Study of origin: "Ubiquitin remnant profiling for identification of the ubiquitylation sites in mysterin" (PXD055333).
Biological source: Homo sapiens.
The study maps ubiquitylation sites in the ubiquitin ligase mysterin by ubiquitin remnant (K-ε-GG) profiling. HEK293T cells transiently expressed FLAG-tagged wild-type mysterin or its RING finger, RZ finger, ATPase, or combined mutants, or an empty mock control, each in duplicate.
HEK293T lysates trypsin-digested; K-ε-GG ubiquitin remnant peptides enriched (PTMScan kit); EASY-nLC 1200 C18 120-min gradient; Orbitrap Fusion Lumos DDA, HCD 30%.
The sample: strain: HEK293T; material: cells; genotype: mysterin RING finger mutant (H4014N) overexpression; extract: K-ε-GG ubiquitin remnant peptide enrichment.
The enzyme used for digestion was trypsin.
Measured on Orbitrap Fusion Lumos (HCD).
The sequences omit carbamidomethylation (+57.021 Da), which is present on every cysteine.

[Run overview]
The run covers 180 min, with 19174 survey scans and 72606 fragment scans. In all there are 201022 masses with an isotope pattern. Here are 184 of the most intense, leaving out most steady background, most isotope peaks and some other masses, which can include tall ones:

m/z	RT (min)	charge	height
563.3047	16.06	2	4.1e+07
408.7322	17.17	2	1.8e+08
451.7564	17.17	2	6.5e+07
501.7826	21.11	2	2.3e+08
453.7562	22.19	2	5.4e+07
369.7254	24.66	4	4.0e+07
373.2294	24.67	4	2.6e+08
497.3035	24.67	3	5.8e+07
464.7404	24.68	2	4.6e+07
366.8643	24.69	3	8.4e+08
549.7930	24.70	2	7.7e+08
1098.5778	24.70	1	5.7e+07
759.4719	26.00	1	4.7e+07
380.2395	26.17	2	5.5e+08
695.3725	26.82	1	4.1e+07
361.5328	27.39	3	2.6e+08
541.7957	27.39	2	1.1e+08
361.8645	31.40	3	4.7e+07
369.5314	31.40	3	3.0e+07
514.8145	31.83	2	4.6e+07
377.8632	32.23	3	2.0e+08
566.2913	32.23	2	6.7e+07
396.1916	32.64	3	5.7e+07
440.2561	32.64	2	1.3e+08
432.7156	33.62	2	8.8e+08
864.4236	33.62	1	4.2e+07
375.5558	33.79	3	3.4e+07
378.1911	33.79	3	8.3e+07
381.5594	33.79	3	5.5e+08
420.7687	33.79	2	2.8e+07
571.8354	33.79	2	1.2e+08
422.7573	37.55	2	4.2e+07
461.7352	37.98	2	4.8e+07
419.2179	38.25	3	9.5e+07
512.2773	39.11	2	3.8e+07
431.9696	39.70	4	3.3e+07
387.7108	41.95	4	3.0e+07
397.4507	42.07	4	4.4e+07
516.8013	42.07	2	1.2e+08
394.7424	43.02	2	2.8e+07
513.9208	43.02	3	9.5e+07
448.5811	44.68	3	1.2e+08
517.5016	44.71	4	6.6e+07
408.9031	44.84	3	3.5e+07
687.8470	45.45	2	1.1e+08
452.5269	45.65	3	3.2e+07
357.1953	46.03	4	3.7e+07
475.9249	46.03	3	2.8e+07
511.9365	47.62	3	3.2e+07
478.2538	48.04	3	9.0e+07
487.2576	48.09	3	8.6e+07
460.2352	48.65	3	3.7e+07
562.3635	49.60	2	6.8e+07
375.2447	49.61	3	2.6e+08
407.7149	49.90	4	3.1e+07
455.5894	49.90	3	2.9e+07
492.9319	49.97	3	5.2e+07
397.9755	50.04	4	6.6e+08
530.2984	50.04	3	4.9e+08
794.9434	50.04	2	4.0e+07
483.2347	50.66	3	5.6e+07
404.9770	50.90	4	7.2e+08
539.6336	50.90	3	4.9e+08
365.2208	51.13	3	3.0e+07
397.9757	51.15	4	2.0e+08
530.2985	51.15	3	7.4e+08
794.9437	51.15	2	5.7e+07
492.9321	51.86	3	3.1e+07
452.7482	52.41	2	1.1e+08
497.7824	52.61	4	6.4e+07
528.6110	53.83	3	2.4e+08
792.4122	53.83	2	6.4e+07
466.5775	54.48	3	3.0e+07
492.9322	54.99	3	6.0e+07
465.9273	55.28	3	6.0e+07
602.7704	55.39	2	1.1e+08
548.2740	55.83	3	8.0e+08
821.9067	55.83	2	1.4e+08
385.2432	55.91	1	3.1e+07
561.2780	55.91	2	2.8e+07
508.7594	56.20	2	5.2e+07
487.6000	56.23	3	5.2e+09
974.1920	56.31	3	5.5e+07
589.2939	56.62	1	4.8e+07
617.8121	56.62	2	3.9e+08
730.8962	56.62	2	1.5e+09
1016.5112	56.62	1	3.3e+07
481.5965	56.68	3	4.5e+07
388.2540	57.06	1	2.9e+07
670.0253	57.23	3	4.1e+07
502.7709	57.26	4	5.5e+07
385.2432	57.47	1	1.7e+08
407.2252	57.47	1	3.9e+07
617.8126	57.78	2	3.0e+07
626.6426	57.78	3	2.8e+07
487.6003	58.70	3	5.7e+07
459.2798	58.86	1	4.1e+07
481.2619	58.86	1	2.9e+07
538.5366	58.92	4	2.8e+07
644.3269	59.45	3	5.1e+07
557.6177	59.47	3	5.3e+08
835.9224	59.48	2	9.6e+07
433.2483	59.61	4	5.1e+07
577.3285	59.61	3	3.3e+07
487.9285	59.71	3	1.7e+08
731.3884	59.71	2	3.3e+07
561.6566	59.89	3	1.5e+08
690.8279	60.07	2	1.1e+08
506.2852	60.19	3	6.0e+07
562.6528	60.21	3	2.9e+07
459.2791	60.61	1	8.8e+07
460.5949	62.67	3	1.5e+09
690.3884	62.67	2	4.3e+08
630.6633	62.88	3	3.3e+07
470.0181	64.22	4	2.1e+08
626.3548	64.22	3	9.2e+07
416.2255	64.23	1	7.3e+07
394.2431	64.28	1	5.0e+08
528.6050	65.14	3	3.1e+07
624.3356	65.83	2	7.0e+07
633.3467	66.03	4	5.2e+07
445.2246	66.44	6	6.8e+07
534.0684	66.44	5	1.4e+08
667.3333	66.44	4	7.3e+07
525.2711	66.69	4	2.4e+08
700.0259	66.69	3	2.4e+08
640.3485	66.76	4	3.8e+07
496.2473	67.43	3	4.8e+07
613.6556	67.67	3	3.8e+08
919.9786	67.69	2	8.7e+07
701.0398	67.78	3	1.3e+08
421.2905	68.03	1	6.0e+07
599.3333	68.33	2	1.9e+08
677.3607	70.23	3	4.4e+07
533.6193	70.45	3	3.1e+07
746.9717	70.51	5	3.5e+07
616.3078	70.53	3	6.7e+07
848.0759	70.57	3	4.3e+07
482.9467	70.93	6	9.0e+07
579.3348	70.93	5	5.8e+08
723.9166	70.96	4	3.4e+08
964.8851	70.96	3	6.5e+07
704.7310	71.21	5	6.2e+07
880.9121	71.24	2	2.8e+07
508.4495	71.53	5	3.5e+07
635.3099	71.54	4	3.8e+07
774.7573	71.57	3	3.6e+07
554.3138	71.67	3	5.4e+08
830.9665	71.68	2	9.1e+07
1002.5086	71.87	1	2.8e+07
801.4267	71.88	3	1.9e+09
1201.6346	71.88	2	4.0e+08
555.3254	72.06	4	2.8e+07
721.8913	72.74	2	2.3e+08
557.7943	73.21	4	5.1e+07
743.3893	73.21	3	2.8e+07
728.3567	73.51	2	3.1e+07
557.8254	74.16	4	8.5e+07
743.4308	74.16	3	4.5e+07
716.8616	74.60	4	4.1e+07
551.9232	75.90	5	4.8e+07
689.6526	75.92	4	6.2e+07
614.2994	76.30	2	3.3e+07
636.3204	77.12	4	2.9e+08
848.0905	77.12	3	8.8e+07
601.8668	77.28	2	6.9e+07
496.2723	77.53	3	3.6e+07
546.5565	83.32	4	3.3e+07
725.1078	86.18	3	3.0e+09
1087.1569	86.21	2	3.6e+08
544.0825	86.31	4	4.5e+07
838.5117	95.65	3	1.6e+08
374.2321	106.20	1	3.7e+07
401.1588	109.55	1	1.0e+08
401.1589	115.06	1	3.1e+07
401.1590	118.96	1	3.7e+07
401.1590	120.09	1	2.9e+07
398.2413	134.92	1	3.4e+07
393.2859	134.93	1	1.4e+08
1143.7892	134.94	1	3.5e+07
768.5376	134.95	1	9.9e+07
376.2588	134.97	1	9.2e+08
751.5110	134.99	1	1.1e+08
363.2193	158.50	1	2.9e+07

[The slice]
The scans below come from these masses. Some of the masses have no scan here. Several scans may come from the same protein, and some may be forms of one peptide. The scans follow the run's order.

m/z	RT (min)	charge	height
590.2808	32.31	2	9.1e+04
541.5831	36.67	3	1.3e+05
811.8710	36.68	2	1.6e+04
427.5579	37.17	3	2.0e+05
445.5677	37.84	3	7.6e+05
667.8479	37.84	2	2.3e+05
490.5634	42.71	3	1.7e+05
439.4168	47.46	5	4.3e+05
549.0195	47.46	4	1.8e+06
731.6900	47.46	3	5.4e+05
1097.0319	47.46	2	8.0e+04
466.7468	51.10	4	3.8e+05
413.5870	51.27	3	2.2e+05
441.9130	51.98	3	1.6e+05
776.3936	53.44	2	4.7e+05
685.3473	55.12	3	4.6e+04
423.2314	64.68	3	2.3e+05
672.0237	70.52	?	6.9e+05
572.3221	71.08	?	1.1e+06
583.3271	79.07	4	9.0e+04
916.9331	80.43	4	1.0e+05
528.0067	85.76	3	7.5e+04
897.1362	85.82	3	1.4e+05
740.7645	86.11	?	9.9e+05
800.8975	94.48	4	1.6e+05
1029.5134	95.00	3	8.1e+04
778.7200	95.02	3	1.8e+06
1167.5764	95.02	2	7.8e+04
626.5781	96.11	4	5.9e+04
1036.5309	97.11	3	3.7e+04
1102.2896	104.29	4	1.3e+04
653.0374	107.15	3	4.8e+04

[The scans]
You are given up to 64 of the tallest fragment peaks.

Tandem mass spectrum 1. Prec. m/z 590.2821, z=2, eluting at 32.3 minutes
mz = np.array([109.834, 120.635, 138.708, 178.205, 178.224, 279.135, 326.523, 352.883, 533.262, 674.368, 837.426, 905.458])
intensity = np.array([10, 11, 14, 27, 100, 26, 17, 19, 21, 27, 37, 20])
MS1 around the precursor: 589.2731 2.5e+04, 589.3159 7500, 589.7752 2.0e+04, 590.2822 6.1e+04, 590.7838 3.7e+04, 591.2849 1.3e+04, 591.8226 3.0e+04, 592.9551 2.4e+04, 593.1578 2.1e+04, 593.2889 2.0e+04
Shortlist:
  NPMYQK(gg)ER: probable
Peak annotations: [(533.262, "y7++"), (674.368, "y4"), (837.426, "y5")]

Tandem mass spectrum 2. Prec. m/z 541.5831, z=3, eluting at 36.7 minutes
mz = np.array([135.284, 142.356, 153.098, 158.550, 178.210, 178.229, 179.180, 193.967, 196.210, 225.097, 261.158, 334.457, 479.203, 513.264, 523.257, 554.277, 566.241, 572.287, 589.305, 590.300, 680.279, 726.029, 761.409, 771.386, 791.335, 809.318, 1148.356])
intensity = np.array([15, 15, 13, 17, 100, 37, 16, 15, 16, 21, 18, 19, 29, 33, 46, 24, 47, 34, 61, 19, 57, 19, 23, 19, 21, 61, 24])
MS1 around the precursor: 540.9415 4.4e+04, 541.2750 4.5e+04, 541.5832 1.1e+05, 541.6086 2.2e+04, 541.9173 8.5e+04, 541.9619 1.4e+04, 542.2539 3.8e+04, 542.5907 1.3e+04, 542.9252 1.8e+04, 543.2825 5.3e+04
Shortlist:
  HSISFK(gg)ENSSCGR: secure
Peak annotations: [(225.097, "b2"), (479.203, "y4"), (554.277, "b5-H2O"), (566.241, "y5"), (572.287, "b5"), (680.279, "y6"), (809.318, "y7")]

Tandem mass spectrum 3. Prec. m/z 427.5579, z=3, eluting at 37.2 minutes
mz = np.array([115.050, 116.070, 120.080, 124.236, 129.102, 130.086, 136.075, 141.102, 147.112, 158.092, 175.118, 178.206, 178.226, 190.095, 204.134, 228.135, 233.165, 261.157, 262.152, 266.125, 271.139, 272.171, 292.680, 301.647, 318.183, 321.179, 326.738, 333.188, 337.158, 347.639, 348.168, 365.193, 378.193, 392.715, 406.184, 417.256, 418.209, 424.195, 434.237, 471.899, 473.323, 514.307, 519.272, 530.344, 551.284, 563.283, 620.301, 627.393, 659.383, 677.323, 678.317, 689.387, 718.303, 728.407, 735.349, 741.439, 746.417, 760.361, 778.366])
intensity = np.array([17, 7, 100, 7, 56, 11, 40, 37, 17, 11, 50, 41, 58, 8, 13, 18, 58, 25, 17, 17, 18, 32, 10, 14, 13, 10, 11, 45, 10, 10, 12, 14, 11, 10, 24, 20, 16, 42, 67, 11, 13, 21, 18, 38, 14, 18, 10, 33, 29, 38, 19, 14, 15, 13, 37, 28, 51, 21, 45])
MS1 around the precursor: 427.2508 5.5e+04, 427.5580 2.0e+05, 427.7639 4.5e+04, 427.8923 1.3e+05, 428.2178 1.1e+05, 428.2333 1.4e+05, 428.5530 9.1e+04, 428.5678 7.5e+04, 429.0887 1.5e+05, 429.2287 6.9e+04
Shortlist:
  FLK(gg)TGGETASR: secure
Peak annotations: [(120.080, "immonium F"), (158.092, "y1-NH3"), (175.118, "y1"), (233.165, "a2"), (261.157, "b2"), (262.152, "y2"), (301.647, "y6-H2O++"), (333.188, "y3"), (434.237, "y4"), (563.283, "y5"), (620.301, "y6"), (677.323, "y7"), (760.361, "y8-H2O"), (778.366, "y8")]

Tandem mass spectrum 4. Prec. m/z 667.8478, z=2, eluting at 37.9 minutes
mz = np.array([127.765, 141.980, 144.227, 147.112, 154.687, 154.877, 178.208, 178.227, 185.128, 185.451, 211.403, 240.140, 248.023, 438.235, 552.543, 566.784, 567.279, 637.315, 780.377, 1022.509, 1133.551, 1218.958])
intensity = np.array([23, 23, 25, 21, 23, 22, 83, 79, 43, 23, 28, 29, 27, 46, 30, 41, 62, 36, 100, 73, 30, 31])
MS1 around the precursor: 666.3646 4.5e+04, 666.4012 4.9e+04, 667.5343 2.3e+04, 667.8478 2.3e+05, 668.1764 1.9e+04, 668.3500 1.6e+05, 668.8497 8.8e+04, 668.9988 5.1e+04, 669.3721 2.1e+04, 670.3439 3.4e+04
Shortlist:
  LAQK(gg)NPMYQK: secure
Peak annotations: [(147.112, "y1"), (185.128, "b2"), (438.235, "y3"), (567.279, "y8-NH3++"), (780.377, "y6"), (1022.509, "y7"), (1133.551, "y8-NH3")]

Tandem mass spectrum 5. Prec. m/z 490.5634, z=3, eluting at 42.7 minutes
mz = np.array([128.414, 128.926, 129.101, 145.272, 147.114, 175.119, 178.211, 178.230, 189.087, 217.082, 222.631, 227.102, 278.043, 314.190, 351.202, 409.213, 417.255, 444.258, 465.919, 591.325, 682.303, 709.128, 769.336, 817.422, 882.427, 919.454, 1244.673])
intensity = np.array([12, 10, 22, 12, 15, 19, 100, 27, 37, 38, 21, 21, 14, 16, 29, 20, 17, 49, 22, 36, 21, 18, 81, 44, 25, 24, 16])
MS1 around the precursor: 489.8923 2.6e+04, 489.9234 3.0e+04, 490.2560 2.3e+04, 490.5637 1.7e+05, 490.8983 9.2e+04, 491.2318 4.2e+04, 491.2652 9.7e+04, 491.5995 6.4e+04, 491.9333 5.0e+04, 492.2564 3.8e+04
Shortlist:
  SEEK(gg)ISDSEGFK: secure
Peak annotations: [(129.101, "y1-H2O"), (147.114, "y1"), (189.087, "a2"), (217.082, "b2"), (351.202, "y3"), (682.303, "y6"), (769.336, "y7"), (882.427, "y8")]

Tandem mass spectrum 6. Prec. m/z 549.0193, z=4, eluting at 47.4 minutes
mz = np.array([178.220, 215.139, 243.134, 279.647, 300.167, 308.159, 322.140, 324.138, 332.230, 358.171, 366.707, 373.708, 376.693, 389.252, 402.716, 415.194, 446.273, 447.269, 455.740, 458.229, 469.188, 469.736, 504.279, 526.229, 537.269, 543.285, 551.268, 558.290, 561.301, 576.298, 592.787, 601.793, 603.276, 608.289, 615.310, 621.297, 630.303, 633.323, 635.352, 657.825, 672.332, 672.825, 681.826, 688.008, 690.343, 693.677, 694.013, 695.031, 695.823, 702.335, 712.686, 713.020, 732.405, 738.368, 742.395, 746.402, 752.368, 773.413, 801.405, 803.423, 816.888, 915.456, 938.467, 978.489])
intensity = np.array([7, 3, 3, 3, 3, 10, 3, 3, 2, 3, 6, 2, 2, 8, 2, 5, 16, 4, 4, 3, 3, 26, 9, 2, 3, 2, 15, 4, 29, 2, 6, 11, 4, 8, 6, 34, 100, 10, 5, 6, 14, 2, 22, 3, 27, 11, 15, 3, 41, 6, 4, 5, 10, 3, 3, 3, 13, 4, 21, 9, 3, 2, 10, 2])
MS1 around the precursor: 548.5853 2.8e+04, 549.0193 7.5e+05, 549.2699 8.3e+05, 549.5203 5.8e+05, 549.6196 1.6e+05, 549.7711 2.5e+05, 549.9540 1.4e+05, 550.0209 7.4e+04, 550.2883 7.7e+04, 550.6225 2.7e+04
Shortlist:
  RGQTCVVHYTGMLEDGK(gg)K: probable
  RGQTCVVHYTGMLEDGKK(gg): outside chance
Peak annotations (best match): [(215.139, "internal LE-CO"), (243.134, "internal LE"), (300.167, "internal GK(gg)"), (322.140, "internal YTG"), (389.252, "y2"), (415.194, "internal DGK(gg)"), (446.273, "y3"), (469.736, "b8++"), (543.285, "y4-H2O"), (551.268, "b9++"), (561.301, "y4"), (592.787, "b10-H2O++"), (601.793, "b10++"), (621.297, "b11-H2O++"), (630.303, "b11++"), (672.332, "y5-H2O"), (690.343, "y5"), (695.823, "b12++"), (702.335, "b6"), (752.368, "b13++"), (773.413, "a7"), (801.405, "b7"), (803.423, "y6"), (816.888, "b14++"), (938.467, "b8")]

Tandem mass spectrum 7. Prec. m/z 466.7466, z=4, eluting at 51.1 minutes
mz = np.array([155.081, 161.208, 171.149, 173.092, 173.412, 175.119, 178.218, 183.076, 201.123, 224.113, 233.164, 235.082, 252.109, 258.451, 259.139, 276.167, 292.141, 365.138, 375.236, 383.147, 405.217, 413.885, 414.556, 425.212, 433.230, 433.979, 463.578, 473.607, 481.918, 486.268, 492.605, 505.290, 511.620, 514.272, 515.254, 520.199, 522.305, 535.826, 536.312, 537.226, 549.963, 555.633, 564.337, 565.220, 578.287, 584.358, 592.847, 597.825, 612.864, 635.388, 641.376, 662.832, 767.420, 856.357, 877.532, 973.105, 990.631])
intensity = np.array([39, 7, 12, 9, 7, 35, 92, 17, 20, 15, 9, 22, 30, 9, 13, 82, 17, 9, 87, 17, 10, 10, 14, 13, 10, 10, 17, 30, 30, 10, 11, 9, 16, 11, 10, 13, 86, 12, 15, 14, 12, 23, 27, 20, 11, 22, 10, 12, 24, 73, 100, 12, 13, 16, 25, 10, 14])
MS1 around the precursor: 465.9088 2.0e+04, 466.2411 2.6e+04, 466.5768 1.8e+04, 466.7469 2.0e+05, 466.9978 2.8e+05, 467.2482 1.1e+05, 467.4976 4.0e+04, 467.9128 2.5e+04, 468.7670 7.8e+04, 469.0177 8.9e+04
Shortlist:
  EAMNHPGHLK(gg)LFVTR: secure
Peak annotations: [(155.081, "internal PG"), (173.092, "a2"), (175.119, "y1"), (183.076, "b2-H2O"), (201.123, "internal VT"), (224.113, "internal NH-CO"), (252.109, "internal NH"), (259.139, "y2-NH3"), (276.167, "y2"), (292.141, "internal HPG"), (375.236, "y3"), (383.147, "internal MNH"), (473.607, "y11+++"), (511.620, "y12+++"), (522.305, "y4"), (564.337, "y8++"), (565.220, "b5-H2O"), (592.847, "y9++"), (635.388, "y5"), (641.376, "y10++"), (662.832, "b11-H2O++"), (856.357, "b8-H2O"), (877.532, "y6")]

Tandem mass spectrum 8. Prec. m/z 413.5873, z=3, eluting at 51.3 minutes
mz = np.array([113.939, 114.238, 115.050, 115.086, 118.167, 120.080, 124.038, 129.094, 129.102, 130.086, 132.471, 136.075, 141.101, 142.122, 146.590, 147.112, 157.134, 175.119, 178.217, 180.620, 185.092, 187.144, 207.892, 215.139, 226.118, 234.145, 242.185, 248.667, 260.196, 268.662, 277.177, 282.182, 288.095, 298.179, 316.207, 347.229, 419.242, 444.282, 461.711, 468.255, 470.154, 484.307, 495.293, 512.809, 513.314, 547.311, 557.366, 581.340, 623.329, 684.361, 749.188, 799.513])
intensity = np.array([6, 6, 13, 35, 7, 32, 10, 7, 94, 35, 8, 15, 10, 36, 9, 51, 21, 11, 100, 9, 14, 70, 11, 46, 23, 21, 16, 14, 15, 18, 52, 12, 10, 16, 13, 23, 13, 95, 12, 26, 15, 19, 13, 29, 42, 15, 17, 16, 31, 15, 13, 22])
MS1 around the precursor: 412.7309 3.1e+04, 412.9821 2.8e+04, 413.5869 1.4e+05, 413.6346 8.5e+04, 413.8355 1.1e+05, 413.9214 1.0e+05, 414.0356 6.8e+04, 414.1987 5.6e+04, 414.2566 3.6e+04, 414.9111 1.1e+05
Shortlist:
  ITPQK(gg)LPSLK: secure
Peak annotations: [(129.102, "y1-H2O"), (130.086, "y1-NH3"), (147.112, "y1"), (187.144, "a2"), (215.139, "b2"), (242.185, "y2-H2O"), (260.196, "y2"), (347.229, "y3"), (444.282, "y4"), (468.255, "internal PQK(gg)"), (512.809, "y8++"), (557.366, "y5"), (581.340, "internal PQK(gg)L"), (799.513, "y6")]

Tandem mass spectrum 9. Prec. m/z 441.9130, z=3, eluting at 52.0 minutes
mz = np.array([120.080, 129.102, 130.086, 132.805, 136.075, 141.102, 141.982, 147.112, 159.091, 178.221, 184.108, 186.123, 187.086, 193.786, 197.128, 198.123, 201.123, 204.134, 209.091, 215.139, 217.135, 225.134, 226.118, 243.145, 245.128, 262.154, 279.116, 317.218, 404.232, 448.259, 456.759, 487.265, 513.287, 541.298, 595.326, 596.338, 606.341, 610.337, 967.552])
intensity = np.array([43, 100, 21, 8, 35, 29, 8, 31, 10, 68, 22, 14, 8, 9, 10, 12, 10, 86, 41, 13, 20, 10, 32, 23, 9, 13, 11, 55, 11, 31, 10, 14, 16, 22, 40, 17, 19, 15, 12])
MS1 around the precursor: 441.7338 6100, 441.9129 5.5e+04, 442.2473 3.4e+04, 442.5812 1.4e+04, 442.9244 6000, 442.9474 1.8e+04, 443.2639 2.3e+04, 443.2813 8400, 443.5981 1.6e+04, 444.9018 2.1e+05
Shortlist:
  NKPFK(gg)FMLGK: secure
Peak annotations: [(120.080, "immonium F"), (129.102, "y1-H2O"), (130.086, "y1-NH3"), (147.112, "y1"), (186.123, "y2-H2O"), (204.134, "y2"), (217.135, "internal PF-CO"), (225.134, "b2-H2O"), (226.118, "b2-NH3"), (243.145, "b2"), (245.128, "internal PF"), (279.116, "internal FM"), (317.218, "y3"), (448.259, "y4"), (487.265, "b4"), (541.298, "y8++"), (595.326, "y5")]

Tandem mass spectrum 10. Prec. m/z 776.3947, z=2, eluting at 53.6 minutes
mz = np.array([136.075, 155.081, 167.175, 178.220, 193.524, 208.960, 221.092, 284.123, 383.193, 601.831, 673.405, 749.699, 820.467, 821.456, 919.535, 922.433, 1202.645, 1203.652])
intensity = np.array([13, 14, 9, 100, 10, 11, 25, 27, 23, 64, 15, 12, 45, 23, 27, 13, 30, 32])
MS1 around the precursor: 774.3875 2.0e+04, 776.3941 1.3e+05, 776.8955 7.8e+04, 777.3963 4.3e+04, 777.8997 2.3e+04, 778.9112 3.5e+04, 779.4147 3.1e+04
Shortlist:
  YGEPGEVFINK(gg)GK: favoured
  YGEPGEVFINKGK(gg): outside chance
Peak annotations (best match): [(136.075, "immonium Y"), (155.081, "internal PG"), (221.092, "b2"), (284.123, "internal GEP"), (383.193, "internal PGEV"), (601.831, "y10++"), (673.405, "y5"), (820.467, "y6"), (919.535, "y7"), (1202.645, "y10"), (1203.652, "y10 iso1")]

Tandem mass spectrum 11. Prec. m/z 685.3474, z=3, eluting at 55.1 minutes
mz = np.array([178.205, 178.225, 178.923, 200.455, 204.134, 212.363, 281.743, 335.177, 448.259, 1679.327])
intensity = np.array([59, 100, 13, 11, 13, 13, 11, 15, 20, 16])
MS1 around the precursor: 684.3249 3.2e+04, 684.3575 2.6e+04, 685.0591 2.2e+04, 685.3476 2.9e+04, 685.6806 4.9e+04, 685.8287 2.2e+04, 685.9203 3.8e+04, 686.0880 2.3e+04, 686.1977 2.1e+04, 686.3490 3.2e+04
Shortlist:
  M(ox)TTTSSVEGK(gg)QNLVIMGK: uncertain
Peak annotations: [(204.134, "y2"), (335.177, "y3"), (448.259, "y4")]

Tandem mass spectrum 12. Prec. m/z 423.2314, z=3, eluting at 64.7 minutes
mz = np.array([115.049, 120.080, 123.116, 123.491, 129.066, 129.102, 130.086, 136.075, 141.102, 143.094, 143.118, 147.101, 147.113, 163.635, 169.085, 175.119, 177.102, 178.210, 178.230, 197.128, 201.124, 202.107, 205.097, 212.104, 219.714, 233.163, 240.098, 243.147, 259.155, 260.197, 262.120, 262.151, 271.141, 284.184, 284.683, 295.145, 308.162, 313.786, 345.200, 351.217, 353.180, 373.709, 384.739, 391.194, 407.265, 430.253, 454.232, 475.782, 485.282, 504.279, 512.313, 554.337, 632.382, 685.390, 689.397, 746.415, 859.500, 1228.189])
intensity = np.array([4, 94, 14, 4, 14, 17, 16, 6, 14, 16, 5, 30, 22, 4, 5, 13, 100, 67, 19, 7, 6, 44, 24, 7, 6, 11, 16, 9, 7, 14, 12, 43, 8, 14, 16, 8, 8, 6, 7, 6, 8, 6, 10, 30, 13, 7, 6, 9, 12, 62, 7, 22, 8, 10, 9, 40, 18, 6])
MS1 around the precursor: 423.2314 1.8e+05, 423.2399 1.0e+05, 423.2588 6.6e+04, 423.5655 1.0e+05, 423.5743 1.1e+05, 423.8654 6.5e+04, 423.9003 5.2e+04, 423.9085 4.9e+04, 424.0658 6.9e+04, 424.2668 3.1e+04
Shortlist:
  GFGFIK(gg)LESR: secure
Peak annotations: [(120.080, "immonium F"), (175.119, "y1"), (177.102, "a2"), (205.097, "b2"), (262.120, "b3"), (262.151, "y2"), (373.709, "y5++"), (391.194, "y3"), (430.253, "y6++"), (504.279, "y4"), (746.415, "y5"), (859.500, "y6")]

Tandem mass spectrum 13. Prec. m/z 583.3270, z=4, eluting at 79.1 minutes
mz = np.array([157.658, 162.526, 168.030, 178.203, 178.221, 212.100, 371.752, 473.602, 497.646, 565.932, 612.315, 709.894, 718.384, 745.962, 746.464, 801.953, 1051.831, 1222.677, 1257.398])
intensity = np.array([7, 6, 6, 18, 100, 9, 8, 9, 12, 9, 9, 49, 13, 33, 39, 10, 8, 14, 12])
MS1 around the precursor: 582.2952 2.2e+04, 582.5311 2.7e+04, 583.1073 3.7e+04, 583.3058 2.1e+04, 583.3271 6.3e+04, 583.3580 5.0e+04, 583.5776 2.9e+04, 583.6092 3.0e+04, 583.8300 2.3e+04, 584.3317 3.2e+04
Shortlist:
  VSSQNLVAIPVYVK(gg)HSISFK: uncertain
Peak annotations: [(473.602, "y11+++"), (709.894, "y11++"), (718.384, "y6"), (801.953, "y13++"), (1222.677, "y9")]

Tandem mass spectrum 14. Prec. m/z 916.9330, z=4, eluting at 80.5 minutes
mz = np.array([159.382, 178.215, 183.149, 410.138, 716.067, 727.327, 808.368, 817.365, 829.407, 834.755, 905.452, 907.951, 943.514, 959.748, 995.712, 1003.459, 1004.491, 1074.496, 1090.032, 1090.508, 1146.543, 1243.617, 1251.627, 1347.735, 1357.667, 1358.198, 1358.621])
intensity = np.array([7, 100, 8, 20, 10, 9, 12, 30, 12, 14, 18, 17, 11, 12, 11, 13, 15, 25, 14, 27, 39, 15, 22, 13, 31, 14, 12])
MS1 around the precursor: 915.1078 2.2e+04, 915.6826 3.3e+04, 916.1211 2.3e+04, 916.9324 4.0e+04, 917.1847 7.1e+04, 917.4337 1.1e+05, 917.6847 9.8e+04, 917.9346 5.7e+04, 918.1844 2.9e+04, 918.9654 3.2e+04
Shortlist:
  MYDLNSNNPNPIISYDGVNK(gg)NIASVGFHEDGR: probable
Peak annotations: [(410.138, "b3"), (817.365, "y7"), (829.407, "y14++"), (834.755, "y22+++"), (1003.459, "y9"), (1074.496, "y10"), (1146.543, "y20++"), (1251.627, "y22++")]

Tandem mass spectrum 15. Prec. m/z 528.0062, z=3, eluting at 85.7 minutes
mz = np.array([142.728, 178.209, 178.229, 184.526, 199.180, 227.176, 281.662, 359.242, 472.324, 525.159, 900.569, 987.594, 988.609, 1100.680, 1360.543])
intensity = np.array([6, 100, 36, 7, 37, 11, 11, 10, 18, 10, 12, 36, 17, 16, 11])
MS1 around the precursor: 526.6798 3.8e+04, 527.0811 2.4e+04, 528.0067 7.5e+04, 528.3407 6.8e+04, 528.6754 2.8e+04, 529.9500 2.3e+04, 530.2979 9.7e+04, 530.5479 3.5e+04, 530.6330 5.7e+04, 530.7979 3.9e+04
Shortlist:
  LLAALLSSK(gg)VLAIR: probable
Peak annotations: [(199.180, "a2"), (227.176, "b2"), (359.242, "y3"), (472.324, "y4"), (900.569, "y7"), (987.594, "y8"), (1100.680, "y9")]

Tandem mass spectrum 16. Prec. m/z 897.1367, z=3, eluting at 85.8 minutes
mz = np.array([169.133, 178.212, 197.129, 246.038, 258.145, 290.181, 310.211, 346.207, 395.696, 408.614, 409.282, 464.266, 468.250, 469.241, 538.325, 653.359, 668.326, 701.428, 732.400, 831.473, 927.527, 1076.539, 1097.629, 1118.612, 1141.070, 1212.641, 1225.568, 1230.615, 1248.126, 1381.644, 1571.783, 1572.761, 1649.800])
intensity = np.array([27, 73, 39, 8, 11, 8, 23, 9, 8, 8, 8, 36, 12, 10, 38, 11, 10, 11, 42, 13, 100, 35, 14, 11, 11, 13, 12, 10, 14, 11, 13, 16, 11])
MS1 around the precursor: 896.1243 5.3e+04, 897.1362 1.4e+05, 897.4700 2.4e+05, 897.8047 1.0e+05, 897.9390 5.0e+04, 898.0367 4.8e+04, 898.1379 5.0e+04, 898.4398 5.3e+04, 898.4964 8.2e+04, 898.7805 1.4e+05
Shortlist:
  PVIVEPLEQLDDEDGLPEK(gg)LAQK: secure
Peak annotations: [(169.133, "a2"), (197.129, "b2"), (258.145, "y2-NH3"), (310.211, "b3"), (346.207, "y3"), (409.282, "b4"), (464.266, "y7++"), (469.241, "internal PEK(gg)"), (538.325, "b5"), (653.359, "internal PEK(gg)LA"), (701.428, "y5"), (927.527, "y7"), (1076.539, "y18++"), (1097.629, "y9"), (1141.070, "y19++"), (1212.641, "y10"), (1571.783, "y13"), (1649.800, "b15")]

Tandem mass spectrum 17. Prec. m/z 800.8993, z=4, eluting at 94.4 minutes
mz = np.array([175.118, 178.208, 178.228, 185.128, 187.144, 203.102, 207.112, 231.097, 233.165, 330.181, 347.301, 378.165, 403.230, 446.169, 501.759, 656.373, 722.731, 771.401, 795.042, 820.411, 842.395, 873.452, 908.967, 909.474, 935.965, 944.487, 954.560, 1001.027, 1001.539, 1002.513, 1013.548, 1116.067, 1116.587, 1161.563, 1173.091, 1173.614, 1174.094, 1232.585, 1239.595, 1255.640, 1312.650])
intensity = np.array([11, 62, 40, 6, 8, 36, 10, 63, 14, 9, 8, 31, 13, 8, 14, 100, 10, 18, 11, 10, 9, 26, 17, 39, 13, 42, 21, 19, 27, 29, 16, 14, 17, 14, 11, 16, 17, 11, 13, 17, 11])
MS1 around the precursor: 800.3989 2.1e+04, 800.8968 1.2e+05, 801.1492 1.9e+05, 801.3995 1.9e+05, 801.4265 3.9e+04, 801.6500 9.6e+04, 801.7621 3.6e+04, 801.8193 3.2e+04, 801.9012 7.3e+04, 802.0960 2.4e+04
Shortlist: no reliable match

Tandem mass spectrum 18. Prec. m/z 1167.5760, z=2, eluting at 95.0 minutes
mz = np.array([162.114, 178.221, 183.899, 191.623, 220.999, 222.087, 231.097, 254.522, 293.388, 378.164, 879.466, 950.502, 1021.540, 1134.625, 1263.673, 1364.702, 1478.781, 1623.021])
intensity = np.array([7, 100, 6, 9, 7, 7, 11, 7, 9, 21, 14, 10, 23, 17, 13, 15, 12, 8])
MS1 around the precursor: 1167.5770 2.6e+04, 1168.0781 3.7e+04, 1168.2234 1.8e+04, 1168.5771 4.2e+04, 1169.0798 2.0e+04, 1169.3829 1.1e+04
Shortlist:
  TEFLSFMNTELAAFTK(gg)NQK: secure
Peak annotations: [(231.097, "b2"), (378.164, "b3"), (879.466, "y6"), (950.502, "y7"), (1021.540, "y8"), (1134.625, "y9"), (1263.673, "y10"), (1364.702, "y11")]

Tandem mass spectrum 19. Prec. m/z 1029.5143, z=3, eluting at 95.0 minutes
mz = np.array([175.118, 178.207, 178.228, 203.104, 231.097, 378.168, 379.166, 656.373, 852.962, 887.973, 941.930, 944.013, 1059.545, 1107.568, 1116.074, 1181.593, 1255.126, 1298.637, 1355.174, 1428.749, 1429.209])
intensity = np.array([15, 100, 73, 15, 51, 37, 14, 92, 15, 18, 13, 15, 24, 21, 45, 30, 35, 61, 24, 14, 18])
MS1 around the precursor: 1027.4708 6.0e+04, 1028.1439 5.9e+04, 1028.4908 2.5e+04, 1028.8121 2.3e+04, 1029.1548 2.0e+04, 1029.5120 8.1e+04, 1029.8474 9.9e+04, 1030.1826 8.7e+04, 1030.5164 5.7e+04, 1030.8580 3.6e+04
Shortlist:
  TEFLSFMNTELAAFTK(gg)NQKDPGVLDR: favoured
  TEFLSFMNTELAAFTKNQK(gg)DPGVLDR: outside chance
Peak annotations (best match): [(175.118, "y1"), (203.104, "a2"), (231.097, "b2"), (378.168, "b3"), (656.373, "y6"), (944.013, "y16++"), (1107.568, "y19-NH3++"), (1116.074, "y19++"), (1181.593, "y20++"), (1255.126, "y21++"), (1298.637, "y22++"), (1355.174, "y23++")]

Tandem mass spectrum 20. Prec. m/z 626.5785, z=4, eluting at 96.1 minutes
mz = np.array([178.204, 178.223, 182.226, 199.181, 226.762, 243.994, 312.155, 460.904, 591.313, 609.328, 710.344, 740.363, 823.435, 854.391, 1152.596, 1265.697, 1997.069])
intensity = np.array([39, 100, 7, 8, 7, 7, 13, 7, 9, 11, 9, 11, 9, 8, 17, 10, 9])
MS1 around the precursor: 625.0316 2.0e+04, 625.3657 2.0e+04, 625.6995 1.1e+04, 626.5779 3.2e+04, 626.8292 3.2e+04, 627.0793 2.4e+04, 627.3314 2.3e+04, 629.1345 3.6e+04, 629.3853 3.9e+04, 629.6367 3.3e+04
Shortlist:
  GRPQDSVNVDAVISK(gg)IESTFAR: uncertain
Peak annotations: [(710.344, "y6"), (740.363, "b7"), (823.435, "y7"), (1152.596, "y9"), (1265.697, "y10")]

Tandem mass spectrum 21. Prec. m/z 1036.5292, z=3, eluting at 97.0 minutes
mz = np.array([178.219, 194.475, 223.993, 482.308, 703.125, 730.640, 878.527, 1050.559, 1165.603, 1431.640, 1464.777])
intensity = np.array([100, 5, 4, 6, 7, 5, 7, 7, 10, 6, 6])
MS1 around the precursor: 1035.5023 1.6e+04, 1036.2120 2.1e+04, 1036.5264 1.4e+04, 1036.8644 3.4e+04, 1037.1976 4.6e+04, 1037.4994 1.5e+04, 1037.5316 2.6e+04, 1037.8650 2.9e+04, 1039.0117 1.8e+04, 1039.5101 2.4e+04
Shortlist:
  VGSLNCIVAVSQNMGIGK(gg)N(deam)GDLPWPPLR: uncertain
Peak annotations: [(482.308, "y4"), (878.527, "y7"), (1050.559, "y9"), (1165.603, "y10"), (1464.777, "y12")]

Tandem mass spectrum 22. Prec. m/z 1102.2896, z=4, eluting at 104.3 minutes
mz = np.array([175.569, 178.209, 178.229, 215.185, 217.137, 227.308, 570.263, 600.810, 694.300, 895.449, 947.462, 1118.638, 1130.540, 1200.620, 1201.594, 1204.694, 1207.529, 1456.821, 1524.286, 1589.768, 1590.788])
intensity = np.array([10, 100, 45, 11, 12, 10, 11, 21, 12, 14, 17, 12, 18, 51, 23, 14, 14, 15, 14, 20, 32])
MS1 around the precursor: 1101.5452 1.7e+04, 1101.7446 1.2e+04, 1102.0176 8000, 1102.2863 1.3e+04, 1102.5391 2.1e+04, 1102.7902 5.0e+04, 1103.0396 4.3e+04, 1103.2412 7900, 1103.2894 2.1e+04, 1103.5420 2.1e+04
Shortlist:
  IMQDFESDTFFPEIDLEKYK(gg)LLPEYPGVLSDVQEEK: outside chance
  IMQDFESDTFFPEIDLEK(gg)YKLLPEYPGVLSDVQEEK: outside chance
Peak annotations (best match): [(217.137, "a2"), (600.810, "y11++"), (947.462, "y8"), (1200.620, "y11"), (1589.768, "y14")]

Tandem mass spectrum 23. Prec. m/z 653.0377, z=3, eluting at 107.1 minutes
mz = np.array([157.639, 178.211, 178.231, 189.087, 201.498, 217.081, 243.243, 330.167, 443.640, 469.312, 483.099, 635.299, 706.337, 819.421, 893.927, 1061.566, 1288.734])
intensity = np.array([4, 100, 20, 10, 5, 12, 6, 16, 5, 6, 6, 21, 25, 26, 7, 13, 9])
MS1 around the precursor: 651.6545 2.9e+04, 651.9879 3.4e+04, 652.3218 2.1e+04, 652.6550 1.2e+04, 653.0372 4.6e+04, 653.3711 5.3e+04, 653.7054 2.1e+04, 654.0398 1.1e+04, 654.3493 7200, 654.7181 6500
Shortlist:
  TDLLQVLLK(gg)LAGSDTQK: probable
Peak annotations: [(189.087, "a2"), (217.081, "b2"), (330.167, "b3"), (469.312, "internal LLK(gg)"), (635.299, "y6"), (706.337, "y7"), (819.421, "y8"), (1061.566, "y9")]

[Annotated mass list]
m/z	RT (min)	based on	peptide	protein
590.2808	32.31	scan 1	NPMYQK(gg)ER	SFPQ
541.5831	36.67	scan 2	HSISFK(gg)ENSSCGR	AP3M1
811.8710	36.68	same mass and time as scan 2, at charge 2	HSISFK(gg)ENSSCGR	AP3M1
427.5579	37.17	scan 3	FLK(gg)TGGETASR	TTC12
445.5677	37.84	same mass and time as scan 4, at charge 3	LAQK(gg)NPMYQK	SFPQ
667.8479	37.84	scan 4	LAQK(gg)NPMYQK	SFPQ
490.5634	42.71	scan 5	SEEK(gg)ISDSEGFK	SFPQ
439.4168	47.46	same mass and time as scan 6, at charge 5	RGQTCVVHYTGMLEDGK(gg)K (site uncertain)	FKBP1A
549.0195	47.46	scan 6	RGQTCVVHYTGMLEDGK(gg)K (site uncertain)	FKBP1A
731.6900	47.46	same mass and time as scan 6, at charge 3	RGQTCVVHYTGMLEDGK(gg)K (site uncertain)	FKBP1A
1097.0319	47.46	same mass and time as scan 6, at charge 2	RGQTCVVHYTGMLEDGK(gg)K (site uncertain)	FKBP1A
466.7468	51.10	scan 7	EAMNHPGHLK(gg)LFVTR	DHFR
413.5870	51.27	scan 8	ITPQK(gg)LPSLK	AP3M1
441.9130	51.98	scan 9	NKPFK(gg)FMLGK	FKBP1A (or a close relative)
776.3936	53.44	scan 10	YGEPGEVFINK(gg)GK (site uncertain)	SFPQ
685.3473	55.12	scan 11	M(ox)TTTSSVEGK(gg)QNLVIMGK (uncertain)	DHFR, if the peptide is right
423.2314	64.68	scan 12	GFGFIK(gg)LESR	SFPQ
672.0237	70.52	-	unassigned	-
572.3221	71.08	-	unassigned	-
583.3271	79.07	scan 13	VSSQNLVAIPVYVK(gg)HSISFK (uncertain)	AP3M1, if the peptide is right
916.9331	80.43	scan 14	MYDLNSNNPNPIISYDGVNK(gg)NIASVGFHEDGR	MLST8
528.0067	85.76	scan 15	LLAALLSSK(gg)VLAIR	TTC12
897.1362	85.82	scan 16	PVIVEPLEQLDDEDGLPEK(gg)LAQK	SFPQ
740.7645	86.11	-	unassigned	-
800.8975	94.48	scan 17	unassigned	-
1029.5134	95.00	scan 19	TEFLSFMNTELAAFTK(gg)NQKDPGVLDR (site uncertain)	S100A11
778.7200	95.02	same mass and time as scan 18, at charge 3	TEFLSFMNTELAAFTK(gg)NQK	S100A11
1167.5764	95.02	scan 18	TEFLSFMNTELAAFTK(gg)NQK	S100A11
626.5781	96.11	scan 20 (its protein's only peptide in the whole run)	GRPQDSVNVDAVISK(gg)IESTFAR (uncertain)	PPP2R3B, if the peptide is right (rests on one peptide)
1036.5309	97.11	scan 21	VGSLNCIVAVSQNMGIGK(gg)N(deam)GDLPWPPLR (uncertain)	DHFR, if the peptide is right
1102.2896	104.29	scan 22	IMQDFESDTFFPEIDLEKYK(gg)LLPEYPGVLSDVQEEK (only a guess)	DHFR, if the peptide is right
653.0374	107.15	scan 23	TDLLQVLLK(gg)LAGSDTQK	TTC12

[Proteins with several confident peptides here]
- Scans 1, 4, 5, 10, 12 and 16: 6 peptides of Splicing factor, proline- and glutamine-rich (SFPQ, P23246). These scans cover residues 268-279, 320-342 and 444-474 of its 707 residues.
- Scans 2 and 8: 2 peptides of AP-3 complex subunit mu-1 (AP3M1, Q9Y2T2). These scans cover residues 278-290 and 346-355 of its 418 residues. Scan 13 may belong here too.
- Scans 3, 15 and 23: 3 peptides of Tetratricopeptide repeat protein 12 (TTC12, Q9H892). These scans cover residues 344-357, 570-580 and 645-661 of its 705 residues.
- Scans 6 and 9: 2 peptides of Peptidyl-prolyl cis-trans isomerase FKBP1A (FKBP1A, P62942). These scans cover residues 19-36 and 44-53 of its 108 residues. 1 of the peptides could also come from a close relative.
- Scans 18 and 19: 2 peptides of Protein S100-A11 (S100A11, P31949). These scans cover residues 37-62 of its 105 residues.